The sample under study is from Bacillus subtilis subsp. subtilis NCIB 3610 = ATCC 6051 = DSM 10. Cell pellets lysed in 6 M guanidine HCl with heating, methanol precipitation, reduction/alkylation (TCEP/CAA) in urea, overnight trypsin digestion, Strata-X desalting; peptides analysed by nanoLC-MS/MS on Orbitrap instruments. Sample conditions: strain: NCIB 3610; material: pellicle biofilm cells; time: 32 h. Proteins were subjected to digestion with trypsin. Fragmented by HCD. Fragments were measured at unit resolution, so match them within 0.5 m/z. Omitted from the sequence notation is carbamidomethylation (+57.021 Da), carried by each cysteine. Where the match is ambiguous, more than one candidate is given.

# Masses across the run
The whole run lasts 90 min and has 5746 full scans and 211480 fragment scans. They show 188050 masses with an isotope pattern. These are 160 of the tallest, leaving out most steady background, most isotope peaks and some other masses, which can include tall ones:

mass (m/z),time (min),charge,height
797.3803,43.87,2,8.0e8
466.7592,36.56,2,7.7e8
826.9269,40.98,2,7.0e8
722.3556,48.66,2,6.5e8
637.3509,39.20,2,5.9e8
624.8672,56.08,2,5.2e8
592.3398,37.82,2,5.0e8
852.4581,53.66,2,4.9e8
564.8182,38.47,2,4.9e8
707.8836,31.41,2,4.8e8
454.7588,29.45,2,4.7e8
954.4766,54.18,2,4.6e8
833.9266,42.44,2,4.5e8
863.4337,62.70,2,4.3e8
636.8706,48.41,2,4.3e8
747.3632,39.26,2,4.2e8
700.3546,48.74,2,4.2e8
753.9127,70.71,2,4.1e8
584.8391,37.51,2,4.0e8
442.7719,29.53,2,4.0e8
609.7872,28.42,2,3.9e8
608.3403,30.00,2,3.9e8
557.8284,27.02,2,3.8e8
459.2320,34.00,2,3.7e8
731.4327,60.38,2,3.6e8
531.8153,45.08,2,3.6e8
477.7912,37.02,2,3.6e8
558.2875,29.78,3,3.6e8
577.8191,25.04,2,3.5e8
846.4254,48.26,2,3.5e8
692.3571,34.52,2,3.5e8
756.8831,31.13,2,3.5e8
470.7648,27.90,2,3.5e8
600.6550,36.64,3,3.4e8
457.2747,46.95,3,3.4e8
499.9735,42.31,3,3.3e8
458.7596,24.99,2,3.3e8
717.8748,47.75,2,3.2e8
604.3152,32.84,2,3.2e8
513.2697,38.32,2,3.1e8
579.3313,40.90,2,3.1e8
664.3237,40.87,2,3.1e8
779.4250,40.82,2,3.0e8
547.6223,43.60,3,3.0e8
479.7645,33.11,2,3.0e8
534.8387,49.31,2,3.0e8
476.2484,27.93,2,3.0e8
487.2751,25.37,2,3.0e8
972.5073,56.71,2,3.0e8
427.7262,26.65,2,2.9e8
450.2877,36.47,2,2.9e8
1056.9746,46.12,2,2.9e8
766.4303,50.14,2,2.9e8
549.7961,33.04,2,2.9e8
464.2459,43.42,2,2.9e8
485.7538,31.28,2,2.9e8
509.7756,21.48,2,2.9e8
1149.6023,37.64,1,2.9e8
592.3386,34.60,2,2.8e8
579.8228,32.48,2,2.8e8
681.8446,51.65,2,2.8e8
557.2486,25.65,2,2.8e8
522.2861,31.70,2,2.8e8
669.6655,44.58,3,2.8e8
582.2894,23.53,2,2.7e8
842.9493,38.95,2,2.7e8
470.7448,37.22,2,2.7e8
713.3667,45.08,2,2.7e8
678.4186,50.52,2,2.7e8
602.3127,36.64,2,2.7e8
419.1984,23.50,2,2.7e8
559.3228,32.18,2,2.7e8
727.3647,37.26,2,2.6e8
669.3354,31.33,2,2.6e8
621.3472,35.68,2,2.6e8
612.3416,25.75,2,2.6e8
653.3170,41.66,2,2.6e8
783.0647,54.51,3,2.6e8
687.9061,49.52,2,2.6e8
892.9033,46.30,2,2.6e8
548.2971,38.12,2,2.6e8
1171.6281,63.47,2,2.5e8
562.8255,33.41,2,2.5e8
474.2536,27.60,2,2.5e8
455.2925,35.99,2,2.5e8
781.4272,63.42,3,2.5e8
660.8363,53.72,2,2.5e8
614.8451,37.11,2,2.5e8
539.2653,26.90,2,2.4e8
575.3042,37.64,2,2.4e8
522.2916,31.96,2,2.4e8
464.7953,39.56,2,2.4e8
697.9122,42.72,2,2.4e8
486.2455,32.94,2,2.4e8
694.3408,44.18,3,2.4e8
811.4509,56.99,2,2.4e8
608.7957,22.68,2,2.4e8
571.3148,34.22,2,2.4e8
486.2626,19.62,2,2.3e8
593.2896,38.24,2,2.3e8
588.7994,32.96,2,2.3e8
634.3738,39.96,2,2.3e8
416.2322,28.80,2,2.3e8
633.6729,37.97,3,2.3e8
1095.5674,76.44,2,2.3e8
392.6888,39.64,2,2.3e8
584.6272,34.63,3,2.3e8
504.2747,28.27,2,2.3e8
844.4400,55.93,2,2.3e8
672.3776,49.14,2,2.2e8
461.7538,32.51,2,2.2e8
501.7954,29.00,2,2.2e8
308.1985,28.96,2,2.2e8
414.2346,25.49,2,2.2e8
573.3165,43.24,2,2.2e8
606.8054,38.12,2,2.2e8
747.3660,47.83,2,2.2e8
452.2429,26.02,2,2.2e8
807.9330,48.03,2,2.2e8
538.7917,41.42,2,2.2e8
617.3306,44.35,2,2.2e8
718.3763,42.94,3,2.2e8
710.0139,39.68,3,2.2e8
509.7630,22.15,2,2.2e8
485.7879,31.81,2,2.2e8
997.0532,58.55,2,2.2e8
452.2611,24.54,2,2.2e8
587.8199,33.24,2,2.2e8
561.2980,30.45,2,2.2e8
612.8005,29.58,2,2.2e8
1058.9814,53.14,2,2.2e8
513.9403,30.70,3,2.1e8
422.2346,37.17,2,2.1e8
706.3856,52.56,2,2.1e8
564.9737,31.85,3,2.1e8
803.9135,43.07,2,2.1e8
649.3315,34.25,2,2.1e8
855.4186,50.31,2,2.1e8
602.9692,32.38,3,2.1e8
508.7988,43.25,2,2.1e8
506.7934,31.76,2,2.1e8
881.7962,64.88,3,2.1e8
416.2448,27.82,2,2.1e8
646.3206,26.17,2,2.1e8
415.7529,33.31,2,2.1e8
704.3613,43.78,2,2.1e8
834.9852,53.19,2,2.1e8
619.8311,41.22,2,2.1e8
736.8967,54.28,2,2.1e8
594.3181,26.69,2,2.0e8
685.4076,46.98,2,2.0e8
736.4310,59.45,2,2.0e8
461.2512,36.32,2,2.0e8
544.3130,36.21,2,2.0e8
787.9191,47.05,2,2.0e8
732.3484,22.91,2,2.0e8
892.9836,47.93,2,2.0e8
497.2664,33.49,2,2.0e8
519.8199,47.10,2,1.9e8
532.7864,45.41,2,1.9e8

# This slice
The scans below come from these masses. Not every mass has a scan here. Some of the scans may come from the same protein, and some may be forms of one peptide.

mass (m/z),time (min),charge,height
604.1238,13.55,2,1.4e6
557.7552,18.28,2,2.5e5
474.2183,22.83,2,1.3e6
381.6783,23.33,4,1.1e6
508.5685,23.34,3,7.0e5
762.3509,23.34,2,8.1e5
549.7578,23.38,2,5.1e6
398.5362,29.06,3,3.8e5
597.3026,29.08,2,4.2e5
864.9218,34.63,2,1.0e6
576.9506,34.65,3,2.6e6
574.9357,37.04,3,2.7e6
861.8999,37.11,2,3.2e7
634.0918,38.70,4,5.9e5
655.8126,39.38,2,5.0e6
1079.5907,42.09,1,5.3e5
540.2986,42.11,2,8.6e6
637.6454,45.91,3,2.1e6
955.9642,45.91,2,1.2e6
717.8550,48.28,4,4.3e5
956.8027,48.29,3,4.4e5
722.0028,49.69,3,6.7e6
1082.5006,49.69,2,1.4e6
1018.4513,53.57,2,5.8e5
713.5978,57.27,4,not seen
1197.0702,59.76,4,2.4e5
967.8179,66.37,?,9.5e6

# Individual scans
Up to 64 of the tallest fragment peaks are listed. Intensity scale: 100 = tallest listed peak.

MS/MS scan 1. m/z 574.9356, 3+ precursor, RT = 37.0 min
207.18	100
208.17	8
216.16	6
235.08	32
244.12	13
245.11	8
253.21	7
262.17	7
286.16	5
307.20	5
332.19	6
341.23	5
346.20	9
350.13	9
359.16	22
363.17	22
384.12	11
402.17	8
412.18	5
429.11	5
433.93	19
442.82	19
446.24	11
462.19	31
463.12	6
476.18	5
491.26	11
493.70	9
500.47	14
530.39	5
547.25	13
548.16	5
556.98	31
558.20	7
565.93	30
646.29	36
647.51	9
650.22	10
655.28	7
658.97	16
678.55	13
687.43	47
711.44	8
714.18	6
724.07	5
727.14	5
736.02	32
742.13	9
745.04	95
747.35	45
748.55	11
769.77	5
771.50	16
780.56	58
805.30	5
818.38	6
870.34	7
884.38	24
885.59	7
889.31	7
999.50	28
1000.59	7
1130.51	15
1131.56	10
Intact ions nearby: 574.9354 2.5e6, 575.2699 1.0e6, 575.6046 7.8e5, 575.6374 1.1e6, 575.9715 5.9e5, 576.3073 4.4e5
Likeliest peptide: YADGWMDHTAIVTSR (99%)
Source protein: Uncharacterized protein YjcM (yjcM, O31635)
Peak identities: [(207.18, "a2"), (745.04, "y13²⁺"), (780.56, "y14²⁺"), (687.43, "y12²⁺"), (747.35, "y7"), (646.29, "y6"), (235.08, "b2"), (736.02, "y13-H2O²⁺"), (462.19, "y4"), (565.93, "y10²⁺"), (999.50, "y9"), (884.38, "y8"), (363.17, "y3"), (442.82, "y8²⁺"), (771.50, "y14-H2O²⁺"), (658.97, "y11²⁺"), (1130.51, "y10"), (500.47, "y9²⁺"), (244.12, "y2-H2O"), (748.55, "y7+i"), (1131.56, "y10+i"), (650.22, "y11-NH3²⁺ or y11-H2O²⁺"), (346.20, "y3-NH3"), (350.13, "b3"), (1000.59, "y9+i"), (262.17, "y2"), (463.12, "y4+i")]

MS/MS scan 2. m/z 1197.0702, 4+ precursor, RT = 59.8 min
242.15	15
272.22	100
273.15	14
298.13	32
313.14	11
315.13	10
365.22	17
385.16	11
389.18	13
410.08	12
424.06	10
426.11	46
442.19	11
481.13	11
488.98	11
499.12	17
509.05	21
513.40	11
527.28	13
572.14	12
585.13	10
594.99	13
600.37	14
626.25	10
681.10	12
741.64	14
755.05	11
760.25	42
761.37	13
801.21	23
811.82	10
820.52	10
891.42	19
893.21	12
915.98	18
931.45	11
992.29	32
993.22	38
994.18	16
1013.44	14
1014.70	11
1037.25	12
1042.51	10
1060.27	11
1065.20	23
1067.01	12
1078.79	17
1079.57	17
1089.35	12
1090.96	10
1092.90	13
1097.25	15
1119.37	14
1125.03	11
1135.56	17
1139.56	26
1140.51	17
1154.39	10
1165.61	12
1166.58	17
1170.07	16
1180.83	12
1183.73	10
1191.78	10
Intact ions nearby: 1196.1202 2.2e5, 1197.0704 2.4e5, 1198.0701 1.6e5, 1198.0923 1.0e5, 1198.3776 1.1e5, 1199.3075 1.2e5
Likeliest peptide: unassigned

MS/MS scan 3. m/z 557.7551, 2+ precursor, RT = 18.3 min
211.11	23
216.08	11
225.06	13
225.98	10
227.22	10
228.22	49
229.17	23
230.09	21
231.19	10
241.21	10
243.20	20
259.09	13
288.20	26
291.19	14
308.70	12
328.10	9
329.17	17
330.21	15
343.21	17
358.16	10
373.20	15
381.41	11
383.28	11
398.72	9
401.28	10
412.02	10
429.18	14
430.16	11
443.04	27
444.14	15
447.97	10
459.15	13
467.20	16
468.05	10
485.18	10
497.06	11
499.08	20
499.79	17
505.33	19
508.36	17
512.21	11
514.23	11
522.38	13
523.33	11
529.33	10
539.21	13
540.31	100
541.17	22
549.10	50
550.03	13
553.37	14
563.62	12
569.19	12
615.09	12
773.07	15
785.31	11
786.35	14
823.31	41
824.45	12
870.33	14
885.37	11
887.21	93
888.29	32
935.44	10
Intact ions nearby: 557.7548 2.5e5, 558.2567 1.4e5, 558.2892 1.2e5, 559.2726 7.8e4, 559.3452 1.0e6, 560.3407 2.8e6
Likeliest peptide: VQNGM[Oxidation]CYVK (99%)
Source protein: Transcriptional regulator (zpcD, S5DW39)
Peak identities: [(887.21, "y7"), (549.10, "prec-H2O²⁺"), (228.22, "b2 or y2-H2O"), (888.29, "y7+i"), (211.11, "b2-NH3"), (773.07, "y6"), (569.19, "y4")]

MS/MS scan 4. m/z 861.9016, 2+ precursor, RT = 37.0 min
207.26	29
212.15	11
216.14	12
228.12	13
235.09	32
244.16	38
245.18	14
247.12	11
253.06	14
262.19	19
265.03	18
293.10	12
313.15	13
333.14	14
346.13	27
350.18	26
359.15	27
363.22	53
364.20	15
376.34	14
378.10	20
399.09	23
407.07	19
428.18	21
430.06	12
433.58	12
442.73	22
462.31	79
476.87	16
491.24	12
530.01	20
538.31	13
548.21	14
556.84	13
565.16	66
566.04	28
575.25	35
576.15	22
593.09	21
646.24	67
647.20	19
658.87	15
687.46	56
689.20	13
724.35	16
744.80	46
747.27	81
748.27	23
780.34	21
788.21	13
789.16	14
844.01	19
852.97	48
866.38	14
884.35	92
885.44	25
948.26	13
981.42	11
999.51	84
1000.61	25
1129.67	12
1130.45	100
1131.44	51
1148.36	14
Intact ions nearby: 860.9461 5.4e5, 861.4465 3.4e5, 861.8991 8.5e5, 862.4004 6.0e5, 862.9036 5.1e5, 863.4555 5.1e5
The same neutral mass as scan 1, in a different charge state and at about the same time. Recurring here: scan 1's y8, y8²⁺, y9, y10, y11²⁺, y12²⁺, y13²⁺ and y14²⁺.
Likeliest peptide: YADGWMDHTAIVTSR (99%)
Source protein: Uncharacterized protein YjcM (yjcM, O31635)
Peak identities: [(1130.45, "y10"), (884.35, "y8"), (999.51, "y9"), (747.27, "y7"), (462.31, "y4"), (646.24, "y6"), (687.46, "y12²⁺"), (363.22, "y3"), (1131.44, "y10+i"), (852.97, "prec-H2O²⁺"), (744.80, "y13²⁺"), (575.25, "y5"), (235.09, "b2"), (346.13, "y3-NH3"), (350.18, "b3"), (1000.61, "y9+i"), (885.44, "y8+i"), (748.27, "y7+i"), (442.73, "y8²⁺"), (593.09, "b5"), (780.34, "y14²⁺"), (262.19, "y2"), (407.07, "b4"), (647.20, "y6+i"), (724.35, "b6"), (658.87, "y11²⁺"), (364.20, "y3+i"), (1148.36, "b10"), (866.38, "y8-H2O"), (981.42, "y9-H2O")]

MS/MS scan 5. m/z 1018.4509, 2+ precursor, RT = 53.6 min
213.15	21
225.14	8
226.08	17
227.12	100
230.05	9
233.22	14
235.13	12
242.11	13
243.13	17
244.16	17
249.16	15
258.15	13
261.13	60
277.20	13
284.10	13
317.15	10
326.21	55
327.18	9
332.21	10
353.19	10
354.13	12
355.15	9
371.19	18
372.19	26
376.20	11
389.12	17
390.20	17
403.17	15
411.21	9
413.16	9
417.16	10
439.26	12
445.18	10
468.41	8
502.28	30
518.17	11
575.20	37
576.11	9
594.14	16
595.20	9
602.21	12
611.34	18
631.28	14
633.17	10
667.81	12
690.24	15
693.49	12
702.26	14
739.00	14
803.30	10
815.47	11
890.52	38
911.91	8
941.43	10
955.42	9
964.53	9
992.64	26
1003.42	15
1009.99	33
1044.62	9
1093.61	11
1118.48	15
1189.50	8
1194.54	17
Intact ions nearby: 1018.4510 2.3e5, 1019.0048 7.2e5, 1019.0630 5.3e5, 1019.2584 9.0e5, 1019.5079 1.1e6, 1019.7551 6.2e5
Likeliest peptide: DVPEYQDAYDFVFDANK (85%)
Source protein: Transcriptional regulator (zpcD, S5DW39)
Peak identities: [(261.13, "y2"), (244.16, "y2-NH3"), (243.13, "y2-H2O"), (594.14, "y5"), (1118.48, "y9"), (284.10, "a3"), (693.49, "y6"), (332.21, "y3"), (955.42, "y8"), (413.16, "a4"), (1189.50, "y10")]

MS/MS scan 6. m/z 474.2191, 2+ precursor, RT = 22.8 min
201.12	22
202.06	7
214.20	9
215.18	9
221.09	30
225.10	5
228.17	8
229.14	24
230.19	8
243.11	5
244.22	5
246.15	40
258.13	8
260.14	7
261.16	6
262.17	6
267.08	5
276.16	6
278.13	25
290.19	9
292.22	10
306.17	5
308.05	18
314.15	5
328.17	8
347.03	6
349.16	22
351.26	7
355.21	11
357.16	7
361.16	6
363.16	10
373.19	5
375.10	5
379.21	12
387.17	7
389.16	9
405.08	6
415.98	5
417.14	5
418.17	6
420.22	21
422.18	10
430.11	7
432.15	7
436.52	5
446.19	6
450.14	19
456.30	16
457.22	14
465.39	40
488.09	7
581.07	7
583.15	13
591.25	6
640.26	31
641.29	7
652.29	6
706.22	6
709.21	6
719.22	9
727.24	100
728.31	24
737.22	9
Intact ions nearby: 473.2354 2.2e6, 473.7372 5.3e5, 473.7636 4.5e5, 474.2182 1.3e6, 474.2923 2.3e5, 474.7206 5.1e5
Likeliest peptide: GYSGYAAMK (99%)
Source protein: Uncharacterized protein YjcM (yjcM, O31635)
Peak identities: [(727.24, "y7"), (465.39, "prec-H2O²⁺"), (640.26, "y6"), (221.09, "b2"), (278.13, "y2"), (728.31, "y7+i"), (349.16, "y3"), (420.22, "y4"), (308.05, "b3"), (583.15, "y5"), (292.22, "y5²⁺"), (260.14, "y2-H2O"), (641.29, "y6+i"), (652.29, "b7-H2O"), (347.03, "b4-H2O"), (709.21, "y7-H2O")]

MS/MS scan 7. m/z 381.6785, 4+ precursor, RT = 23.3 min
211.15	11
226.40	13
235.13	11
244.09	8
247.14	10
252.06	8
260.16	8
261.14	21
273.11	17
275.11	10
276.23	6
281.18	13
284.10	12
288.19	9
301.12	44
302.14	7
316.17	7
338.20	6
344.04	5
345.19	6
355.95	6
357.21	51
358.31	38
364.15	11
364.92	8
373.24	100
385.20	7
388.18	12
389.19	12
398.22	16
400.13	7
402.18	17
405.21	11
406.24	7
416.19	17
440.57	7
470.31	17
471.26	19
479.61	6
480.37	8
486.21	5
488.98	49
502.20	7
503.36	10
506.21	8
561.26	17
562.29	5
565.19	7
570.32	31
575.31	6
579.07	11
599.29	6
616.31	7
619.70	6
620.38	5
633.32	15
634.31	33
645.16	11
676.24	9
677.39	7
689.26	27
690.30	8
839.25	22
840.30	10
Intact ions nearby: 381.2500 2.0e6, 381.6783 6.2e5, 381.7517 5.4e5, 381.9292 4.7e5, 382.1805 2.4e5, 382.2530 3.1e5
Likeliest peptide: LGDVYHYDYHNK (99%)
Source protein: Uncharacterized protein YjcM (yjcM, O31635)
Peak identities: [(357.21, "a4"), (488.98, "y7²⁺"), (570.32, "y8²⁺"), (689.26, "b11²⁺"), (839.25, "y6"), (261.14, "y2"), (561.26, "y4"), (398.22, "y3"), (840.30, "y6+i"), (676.24, "y5"), (244.09, "y2-NH3"), (385.20, "b4"), (619.70, "y9²⁺"), (562.29, "y4+i")]

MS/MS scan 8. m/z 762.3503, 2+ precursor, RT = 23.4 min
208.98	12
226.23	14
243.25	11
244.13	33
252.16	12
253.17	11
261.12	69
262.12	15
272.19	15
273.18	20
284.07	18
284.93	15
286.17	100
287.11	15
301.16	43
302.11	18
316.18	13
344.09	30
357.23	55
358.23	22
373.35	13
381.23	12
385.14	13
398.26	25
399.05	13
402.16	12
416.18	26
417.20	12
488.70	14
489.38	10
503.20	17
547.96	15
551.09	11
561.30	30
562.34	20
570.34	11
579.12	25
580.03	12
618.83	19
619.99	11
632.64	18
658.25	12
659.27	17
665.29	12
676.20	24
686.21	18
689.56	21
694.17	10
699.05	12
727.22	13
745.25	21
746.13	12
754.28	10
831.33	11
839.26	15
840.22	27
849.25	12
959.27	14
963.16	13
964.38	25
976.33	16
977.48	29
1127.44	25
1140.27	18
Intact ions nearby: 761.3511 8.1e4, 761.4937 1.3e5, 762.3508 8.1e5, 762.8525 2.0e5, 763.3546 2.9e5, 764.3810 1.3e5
Same neutral mass as scan 7, at another charge and at about the same time. Shared peaks include scan 7's b4, y2, y3, y4, y5, y6, y7²⁺ and y8²⁺.
Likeliest peptide: LGDVYHYDYHNK (99%)
Source protein: Uncharacterized protein YjcM (yjcM, O31635)
Peak identities: [(286.17, "b3"), (261.12, "y2"), (357.23, "a4"), (244.13, "y2-NH3"), (561.30, "y4"), (398.26, "y3"), (676.20, "y5"), (659.27, "y5-NH3"), (976.33, "y7"), (839.26, "y6"), (488.70, "y7²⁺"), (385.14, "b4"), (381.23, "y3-NH3"), (570.34, "y8²⁺")]

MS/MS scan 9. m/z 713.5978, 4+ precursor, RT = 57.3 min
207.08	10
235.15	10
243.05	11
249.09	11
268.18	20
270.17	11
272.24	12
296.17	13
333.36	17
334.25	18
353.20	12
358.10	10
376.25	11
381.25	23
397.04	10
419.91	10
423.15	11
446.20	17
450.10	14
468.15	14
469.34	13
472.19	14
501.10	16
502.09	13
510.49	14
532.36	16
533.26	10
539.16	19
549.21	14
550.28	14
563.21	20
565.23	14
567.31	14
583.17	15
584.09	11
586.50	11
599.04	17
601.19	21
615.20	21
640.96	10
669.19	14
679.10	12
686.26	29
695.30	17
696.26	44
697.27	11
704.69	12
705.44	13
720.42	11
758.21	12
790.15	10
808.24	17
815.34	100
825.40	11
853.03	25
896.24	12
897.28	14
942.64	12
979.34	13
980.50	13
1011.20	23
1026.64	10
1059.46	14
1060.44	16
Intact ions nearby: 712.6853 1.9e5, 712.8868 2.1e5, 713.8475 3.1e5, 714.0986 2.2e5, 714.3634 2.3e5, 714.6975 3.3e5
Likeliest peptide: [Gln->pyro-Glu]-QAIITAIHHMEENPSHYAFDLQFR (99%)
Source protein: Putative uncharacterized protein YvcB (yvcB, O06966)
Peak identities: [(815.34, "y20³⁺"), (1011.20, "y16²⁺"), (268.18, "a3"), (563.21, "y4"), (550.28, "b10²⁺"), (510.49, "b5"), (1059.46, "y8"), (450.10, "y3"), (296.17, "b3"), (942.64, "y15²⁺"), (825.40, "y6")]

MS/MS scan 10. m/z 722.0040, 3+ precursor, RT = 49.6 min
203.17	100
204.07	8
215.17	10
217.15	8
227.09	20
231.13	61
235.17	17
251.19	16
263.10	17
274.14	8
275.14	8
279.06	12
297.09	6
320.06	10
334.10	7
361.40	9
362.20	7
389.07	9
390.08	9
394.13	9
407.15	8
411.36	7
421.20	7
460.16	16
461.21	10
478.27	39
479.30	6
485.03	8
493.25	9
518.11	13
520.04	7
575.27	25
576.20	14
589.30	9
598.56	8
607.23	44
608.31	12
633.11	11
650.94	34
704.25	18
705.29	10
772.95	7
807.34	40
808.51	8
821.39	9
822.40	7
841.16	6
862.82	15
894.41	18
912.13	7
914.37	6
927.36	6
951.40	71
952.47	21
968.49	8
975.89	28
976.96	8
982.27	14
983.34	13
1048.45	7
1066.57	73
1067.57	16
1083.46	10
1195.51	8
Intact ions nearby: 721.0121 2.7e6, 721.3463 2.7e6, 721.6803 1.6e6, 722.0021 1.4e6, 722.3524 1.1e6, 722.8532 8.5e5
Relative to scan 5, this peptide measures about 128.10 Da heavier. Moved by the same mass: scan 5's y2 to 389.07 (y3 here), y3 to 460.16 (y4 here), y6 to 821.39 (y7 here), y8 to 1083.46 (y9 here).
Likeliest peptide: DVPEYQDAYDFVFDANKK (99%)
Source protein: Transcriptional regulator (zpcD, S5DW39)
Peak identities: [(951.40, "y8-NH3"), (231.13, "y4²⁺"), (478.27, "y12³⁺"), (650.94, "y16³⁺"), (975.89, "y16²⁺"), (575.27, "y5"), (952.47, "y8-NH3+i"), (704.25, "a6 or y6-H2O"), (460.16, "y4"), (862.82, "y14²⁺"), (215.17, "b2"), (1083.46, "y9"), (389.07, "y3"), (821.39, "y7"), (968.49, "y8"), (485.03, "y8²⁺"), (411.36, "y7²⁺"), (927.36, "y15²⁺")]

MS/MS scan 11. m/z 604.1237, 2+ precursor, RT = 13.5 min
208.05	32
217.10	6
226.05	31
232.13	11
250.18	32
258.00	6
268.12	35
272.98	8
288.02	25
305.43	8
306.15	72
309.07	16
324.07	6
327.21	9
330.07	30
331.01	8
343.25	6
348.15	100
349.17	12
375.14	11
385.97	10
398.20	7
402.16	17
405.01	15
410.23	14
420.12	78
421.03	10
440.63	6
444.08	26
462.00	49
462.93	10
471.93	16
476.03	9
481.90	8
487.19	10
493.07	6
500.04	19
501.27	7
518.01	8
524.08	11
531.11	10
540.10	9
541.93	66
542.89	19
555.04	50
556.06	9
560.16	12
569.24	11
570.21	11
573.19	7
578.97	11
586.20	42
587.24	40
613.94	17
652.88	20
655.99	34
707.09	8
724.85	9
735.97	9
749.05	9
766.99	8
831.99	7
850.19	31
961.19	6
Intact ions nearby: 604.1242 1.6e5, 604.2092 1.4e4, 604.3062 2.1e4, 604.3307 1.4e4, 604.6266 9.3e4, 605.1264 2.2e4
Likeliest peptide: unassigned

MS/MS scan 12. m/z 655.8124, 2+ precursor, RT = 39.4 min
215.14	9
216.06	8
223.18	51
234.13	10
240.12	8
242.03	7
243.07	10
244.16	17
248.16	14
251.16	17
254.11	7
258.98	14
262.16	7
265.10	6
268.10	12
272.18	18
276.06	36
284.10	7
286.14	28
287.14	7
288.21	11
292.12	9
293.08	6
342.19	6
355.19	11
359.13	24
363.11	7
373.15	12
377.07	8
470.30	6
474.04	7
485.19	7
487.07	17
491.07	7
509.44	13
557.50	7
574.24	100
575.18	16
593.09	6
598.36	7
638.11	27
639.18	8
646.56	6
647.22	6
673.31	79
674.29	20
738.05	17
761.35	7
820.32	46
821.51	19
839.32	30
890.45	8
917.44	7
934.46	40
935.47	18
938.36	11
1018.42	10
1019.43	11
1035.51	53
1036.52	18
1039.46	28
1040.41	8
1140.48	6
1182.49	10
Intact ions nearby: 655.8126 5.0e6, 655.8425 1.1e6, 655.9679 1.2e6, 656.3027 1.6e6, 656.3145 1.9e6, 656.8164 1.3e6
Likeliest peptide: DCTNFVSQALR (99%)
Source protein: Uncharacterized protein YjcM (yjcM, O31635)
Peak identities: [(574.24, "y5"), (673.31, "y6"), (1035.51, "y9"), (820.32, "y7"), (934.46, "y8"), (276.06, "b2"), (638.11, "b5"), (359.13, "y3"), (674.29, "y6+i"), (821.51, "y7+i"), (935.47, "y8+i"), (1036.52, "y9+i"), (487.07, "y4"), (575.18, "y5+i"), (258.98, "b2-NH3"), (288.21, "y2"), (1018.42, "y9-NH3"), (639.18, "b5+i"), (377.07, "b3"), (598.36, "y10²⁺"), (491.07, "b4"), (474.04, "b4-NH3"), (917.44, "y8-NH3"), (342.19, "y3-NH3"), (470.30, "y4-NH3")]

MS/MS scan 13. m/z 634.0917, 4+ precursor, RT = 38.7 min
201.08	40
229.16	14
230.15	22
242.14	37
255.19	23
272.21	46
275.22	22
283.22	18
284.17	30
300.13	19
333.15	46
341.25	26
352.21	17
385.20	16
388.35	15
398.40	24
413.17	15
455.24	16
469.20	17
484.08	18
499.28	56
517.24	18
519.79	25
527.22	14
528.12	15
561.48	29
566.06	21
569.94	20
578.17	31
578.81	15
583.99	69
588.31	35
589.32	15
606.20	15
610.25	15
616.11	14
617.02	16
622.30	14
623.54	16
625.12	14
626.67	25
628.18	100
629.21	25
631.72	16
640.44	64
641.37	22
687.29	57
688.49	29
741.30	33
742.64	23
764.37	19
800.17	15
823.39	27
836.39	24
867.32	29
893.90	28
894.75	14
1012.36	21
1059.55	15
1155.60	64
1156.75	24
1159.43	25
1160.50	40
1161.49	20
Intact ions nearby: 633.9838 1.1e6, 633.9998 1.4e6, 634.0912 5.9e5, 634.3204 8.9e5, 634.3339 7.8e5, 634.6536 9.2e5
Likeliest peptide: ISVHESFHTGALPANDGIVAELKK (99%)
Source protein: Putative uncharacterized protein YvcB (yvcB, O06966)
Peak identities: [(628.18, "y12²⁺"), (583.99, "b11²⁺"), (640.44, "b12²⁺"), (687.29, "y6"), (499.28, "y15³⁺ or y4-H2O"), (272.21, "a3"), (201.08, "b2"), (588.31, "y5"), (867.32, "b17²⁺ or y17²⁺"), (688.49, "y6+i"), (519.79, "b9²⁺"), (275.22, "y2"), (566.06, "b5"), (300.13, "b3"), (517.24, "y4"), (469.20, "b8²⁺"), (388.35, "y3"), (578.81, "y17³⁺ or b17³⁺"), (589.32, "y5+i")]

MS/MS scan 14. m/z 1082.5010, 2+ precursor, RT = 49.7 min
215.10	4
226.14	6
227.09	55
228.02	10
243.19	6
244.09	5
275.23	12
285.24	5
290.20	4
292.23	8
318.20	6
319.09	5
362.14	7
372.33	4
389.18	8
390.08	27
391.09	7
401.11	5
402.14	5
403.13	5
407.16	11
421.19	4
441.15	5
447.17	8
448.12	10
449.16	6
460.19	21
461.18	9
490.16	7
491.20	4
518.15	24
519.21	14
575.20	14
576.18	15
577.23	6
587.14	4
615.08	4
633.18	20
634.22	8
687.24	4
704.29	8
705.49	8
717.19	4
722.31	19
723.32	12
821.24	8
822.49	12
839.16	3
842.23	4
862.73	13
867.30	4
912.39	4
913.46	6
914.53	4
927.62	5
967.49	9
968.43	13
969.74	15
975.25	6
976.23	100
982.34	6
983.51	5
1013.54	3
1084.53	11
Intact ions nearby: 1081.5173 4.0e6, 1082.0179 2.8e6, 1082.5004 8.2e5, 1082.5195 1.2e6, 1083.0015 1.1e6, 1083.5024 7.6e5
The same neutral mass as scan 10, at another charge and at about the same time. Shared peaks include scan 10's b2, y3, y4, y5, y7 and y8.
Likeliest peptide: DVPEYQDAYDFVFDANKK (99%)
Source protein: Transcriptional regulator (zpcD, S5DW39)
Peak identities: [(460.19, "y4"), (722.31, "y6"), (576.18, "a5"), (575.20, "y5"), (968.43, "y8"), (275.23, "y2"), (704.29, "a6 or y6-H2O"), (389.18, "y3"), (821.24, "y7"), (441.15, "b4"), (215.10, "b2")]

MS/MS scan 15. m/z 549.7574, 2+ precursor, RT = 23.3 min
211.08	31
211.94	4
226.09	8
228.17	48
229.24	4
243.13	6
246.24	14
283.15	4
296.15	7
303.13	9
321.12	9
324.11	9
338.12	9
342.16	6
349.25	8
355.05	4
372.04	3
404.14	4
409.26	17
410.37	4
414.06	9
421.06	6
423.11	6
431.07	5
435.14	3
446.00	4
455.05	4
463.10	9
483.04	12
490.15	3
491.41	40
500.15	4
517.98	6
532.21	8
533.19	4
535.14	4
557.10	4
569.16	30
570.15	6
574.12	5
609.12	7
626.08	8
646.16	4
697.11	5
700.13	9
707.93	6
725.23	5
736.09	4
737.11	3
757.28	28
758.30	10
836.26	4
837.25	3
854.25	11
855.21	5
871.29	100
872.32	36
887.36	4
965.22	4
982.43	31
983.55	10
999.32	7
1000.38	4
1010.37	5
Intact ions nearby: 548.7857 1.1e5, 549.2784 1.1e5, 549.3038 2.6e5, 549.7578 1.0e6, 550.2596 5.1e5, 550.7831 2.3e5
Against scan 3, this peptide measures about 16.00 Da lighter. Recurring here: that scan's y4. Shifted by that mass: that scan's y6 to 757.28, y7 to 871.29.
Likeliest peptide: VQNGMCYVK (99%)
Source protein: Transcriptional regulator (zpcD, S5DW39)
Peak identities: [(871.29, "y7"), (228.17, "b2"), (872.32, "y7+i"), (211.08, "b2-NH3"), (982.43, "y8-NH3"), (569.16, "y4"), (757.28, "y6"), (409.26, "y3"), (246.24, "y2"), (854.25, "y7-NH3"), (758.30, "y6+i"), (983.55, "y8-NH3+i"), (324.11, "b3-H2O"), (700.13, "y5"), (999.32, "y8"), (342.16, "b3"), (570.15, "y4+i"), (855.21, "y7-NH3+i"), (836.26, "b7-NH3"), (1000.38, "y8+i"), (410.37, "y3+i")]

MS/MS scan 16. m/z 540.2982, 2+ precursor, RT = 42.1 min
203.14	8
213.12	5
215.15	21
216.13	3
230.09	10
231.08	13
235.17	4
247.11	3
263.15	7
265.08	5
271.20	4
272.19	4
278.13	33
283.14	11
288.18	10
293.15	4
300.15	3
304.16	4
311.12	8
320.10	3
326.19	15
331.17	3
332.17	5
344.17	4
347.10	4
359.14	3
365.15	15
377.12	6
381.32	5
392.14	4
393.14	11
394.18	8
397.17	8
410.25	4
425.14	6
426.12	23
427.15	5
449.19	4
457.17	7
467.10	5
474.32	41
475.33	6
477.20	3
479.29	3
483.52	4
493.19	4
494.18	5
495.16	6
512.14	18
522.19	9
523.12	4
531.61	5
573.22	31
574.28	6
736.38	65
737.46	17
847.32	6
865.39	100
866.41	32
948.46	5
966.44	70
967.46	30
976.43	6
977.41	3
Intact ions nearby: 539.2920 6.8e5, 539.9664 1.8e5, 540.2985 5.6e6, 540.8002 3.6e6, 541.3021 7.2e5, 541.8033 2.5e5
Likeliest peptide: ITEYVWIR (99%)
Source protein: Transcriptional regulator (zpcD, S5DW39)
Peak identities: [(865.39, "y6"), (966.44, "y7"), (736.38, "y5"), (474.32, "y3"), (866.41, "y6+i"), (573.22, "y4"), (967.46, "y7+i"), (215.15, "b2"), (737.46, "y5+i"), (326.19, "b3-H2O"), (288.18, "y2"), (457.17, "y3-NH3"), (475.33, "y3+i"), (574.28, "y4+i"), (847.32, "y6-H2O"), (948.46, "y7-H2O"), (344.17, "b3"), (271.20, "y2-NH3")]

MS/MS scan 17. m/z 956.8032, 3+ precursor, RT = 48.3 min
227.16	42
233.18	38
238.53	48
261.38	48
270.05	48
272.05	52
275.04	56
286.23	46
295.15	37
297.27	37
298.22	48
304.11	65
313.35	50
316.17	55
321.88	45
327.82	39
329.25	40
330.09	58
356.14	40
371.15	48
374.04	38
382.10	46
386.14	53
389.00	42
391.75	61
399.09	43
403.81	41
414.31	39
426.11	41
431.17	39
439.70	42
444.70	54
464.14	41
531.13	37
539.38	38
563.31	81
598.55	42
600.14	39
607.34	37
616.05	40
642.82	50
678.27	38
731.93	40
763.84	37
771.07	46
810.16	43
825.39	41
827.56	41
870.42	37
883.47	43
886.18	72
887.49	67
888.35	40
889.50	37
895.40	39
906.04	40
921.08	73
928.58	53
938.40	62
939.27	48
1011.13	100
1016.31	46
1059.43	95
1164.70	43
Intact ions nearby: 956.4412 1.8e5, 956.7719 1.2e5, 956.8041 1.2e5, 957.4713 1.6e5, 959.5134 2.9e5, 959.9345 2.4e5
Compared with scan 9, this peptide measures about 17.03 Da heavier. The peaks in common include that scan's y4, y6, y8 and y16²⁺.
Likeliest peptide: QAIITAIHHMEENPSHYAFDLQFR (90%)
Source protein: Putative uncharacterized protein YvcB (yvcB, O06966)
Peak identities: [(1011.13, "y16²⁺"), (1059.43, "y8"), (563.31, "y4"), (426.11, "b4"), (825.39, "y6"), (678.27, "y5")]

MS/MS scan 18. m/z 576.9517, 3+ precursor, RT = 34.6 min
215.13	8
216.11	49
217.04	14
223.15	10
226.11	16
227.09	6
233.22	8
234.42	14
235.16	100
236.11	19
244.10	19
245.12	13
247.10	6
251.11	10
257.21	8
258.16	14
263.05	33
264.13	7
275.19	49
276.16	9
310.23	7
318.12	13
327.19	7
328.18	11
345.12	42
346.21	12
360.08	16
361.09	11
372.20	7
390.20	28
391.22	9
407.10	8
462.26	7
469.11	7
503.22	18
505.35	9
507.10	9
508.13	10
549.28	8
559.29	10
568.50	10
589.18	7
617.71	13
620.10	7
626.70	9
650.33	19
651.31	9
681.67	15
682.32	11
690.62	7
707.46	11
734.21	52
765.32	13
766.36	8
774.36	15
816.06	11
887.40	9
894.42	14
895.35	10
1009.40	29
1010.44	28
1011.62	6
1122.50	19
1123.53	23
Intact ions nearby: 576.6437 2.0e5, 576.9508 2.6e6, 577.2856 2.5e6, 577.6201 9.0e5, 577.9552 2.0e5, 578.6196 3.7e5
Likeliest peptide: VYSQEIDEDFIDKK (99%)
Source protein: Putative uncharacterized protein YvcB (yvcB, O06966)
Peak identities: [(235.16, "a2"), (734.21, "y12²⁺"), (275.19, "y2"), (263.05, "b2"), (1009.40, "y8"), (390.20, "y3"), (650.33, "y5"), (1122.50, "y9"), (503.22, "y4"), (258.16, "y2-NH3"), (894.42, "y7"), (765.32, "y6"), (895.35, "y7+i"), (391.22, "y3+i"), (505.35, "y8²⁺"), (651.31, "y5+i"), (766.36, "y6+i"), (589.18, "b5-H2O"), (690.62, "y11²⁺"), (372.20, "y3-H2O")]

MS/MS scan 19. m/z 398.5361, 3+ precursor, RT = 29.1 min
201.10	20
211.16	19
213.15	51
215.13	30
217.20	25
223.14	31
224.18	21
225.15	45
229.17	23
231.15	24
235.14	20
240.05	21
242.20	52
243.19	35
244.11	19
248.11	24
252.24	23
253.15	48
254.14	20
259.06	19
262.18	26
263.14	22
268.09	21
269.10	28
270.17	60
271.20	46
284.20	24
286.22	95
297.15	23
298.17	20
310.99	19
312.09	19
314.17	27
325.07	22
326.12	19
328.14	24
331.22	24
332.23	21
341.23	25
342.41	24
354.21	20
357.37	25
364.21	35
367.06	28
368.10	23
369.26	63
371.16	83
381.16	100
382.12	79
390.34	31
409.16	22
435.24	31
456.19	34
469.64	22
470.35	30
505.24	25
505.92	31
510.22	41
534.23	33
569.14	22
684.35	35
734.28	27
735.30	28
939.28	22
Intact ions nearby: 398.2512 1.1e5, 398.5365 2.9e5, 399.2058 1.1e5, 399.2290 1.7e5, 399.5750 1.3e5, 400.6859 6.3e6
Likeliest peptide: LAAGFSHTFDK (90%)
Source protein: Putative uncharacterized protein YvcB (yvcB, O06966)
Peak identities: [(510.22, "y4"), (684.35, "b7"), (734.28, "y6"), (262.18, "y2"), (505.24, "y9²⁺"), (469.64, "y8²⁺"), (409.16, "y3")]

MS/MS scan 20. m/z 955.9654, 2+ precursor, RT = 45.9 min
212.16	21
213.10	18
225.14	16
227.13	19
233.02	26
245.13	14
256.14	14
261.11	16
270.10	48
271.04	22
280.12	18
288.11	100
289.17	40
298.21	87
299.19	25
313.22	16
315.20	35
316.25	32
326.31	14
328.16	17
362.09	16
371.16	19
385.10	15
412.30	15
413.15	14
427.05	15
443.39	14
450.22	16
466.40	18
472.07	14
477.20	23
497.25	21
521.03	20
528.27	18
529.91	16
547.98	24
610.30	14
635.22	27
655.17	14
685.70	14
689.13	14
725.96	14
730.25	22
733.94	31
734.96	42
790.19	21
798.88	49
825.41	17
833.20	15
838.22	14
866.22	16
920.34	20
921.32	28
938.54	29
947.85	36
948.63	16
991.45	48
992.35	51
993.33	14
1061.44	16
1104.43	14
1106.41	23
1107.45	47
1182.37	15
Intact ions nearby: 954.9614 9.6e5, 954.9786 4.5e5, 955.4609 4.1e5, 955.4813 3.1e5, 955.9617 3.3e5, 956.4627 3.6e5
Likeliest peptide: EWKPYTDAWVNAGAFR (99%)
Source protein: Uncharacterized protein YjcM (yjcM, O31635)
Peak identities: [(288.11, "a2"), (798.88, "y14²⁺"), (991.45, "y9"), (947.85, "prec-NH3²⁺"), (635.22, "y6"), (1106.41, "y10"), (920.34, "b7 or y8"), (521.03, "y5"), (450.22, "y4"), (427.05, "b3-NH3")]

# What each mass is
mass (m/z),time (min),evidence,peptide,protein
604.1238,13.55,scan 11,not assigned,-
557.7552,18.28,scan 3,VQNGM[Oxidation]CYVK,zpcD
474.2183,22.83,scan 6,GYSGYAAMK,yjcM
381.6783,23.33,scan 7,LGDVYHYDYHNK,yjcM
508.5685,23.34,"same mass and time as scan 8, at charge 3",LGDVYHYDYHNK,yjcM
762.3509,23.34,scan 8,LGDVYHYDYHNK,yjcM
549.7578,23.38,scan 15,VQNGMCYVK,zpcD
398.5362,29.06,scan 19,LAAGFSHTFDK,yvcB
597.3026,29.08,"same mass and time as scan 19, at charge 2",LAAGFSHTFDK,yvcB
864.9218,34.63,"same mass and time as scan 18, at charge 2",VYSQEIDEDFIDKK,yvcB
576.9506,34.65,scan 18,VYSQEIDEDFIDKK,yvcB
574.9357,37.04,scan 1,YADGWMDHTAIVTSR,yjcM
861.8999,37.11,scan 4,YADGWMDHTAIVTSR,yjcM
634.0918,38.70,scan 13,ISVHESFHTGALPANDGIVAELKK,yvcB
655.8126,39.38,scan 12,DCTNFVSQALR,yjcM
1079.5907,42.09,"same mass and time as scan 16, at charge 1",ITEYVWIR,zpcD
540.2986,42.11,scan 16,ITEYVWIR,zpcD
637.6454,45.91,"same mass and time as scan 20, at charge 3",EWKPYTDAWVNAGAFR,yjcM
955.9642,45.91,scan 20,EWKPYTDAWVNAGAFR,yjcM
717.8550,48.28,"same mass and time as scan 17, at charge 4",QAIITAIHHMEENPSHYAFDLQFR,yvcB
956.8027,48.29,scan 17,QAIITAIHHMEENPSHYAFDLQFR,yvcB
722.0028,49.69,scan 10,DVPEYQDAYDFVFDANKK,zpcD
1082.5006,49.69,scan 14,DVPEYQDAYDFVFDANKK,zpcD
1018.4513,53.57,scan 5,DVPEYQDAYDFVFDANK,zpcD
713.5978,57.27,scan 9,[Gln->pyro-Glu]-QAIITAIHHMEENPSHYAFDLQFR,yvcB
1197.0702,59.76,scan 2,not assigned,-
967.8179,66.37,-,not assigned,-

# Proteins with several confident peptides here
- Scans 1, 4, 6, 7, 8, 12 and 20: 5 peptides of Uncharacterized protein YjcM (yjcM, O31635). These scans cover residues 257-265, 285-295, 304-319, 342-353 and 358-372 of its 409 residues.
- Scans 3, 5, 10, 14, 15 and 16: 4 peptides of Transcriptional regulator (zpcD, S5DW39). These scans cover residues 29-54 and 73-81 of its 84 residues.
- Scans 9, 13, 17, 18 and 19: 4 peptides of Putative uncharacterized protein YvcB (yvcB, O06966). These scans cover residues 527-575 and 579-602 of its 636 residues.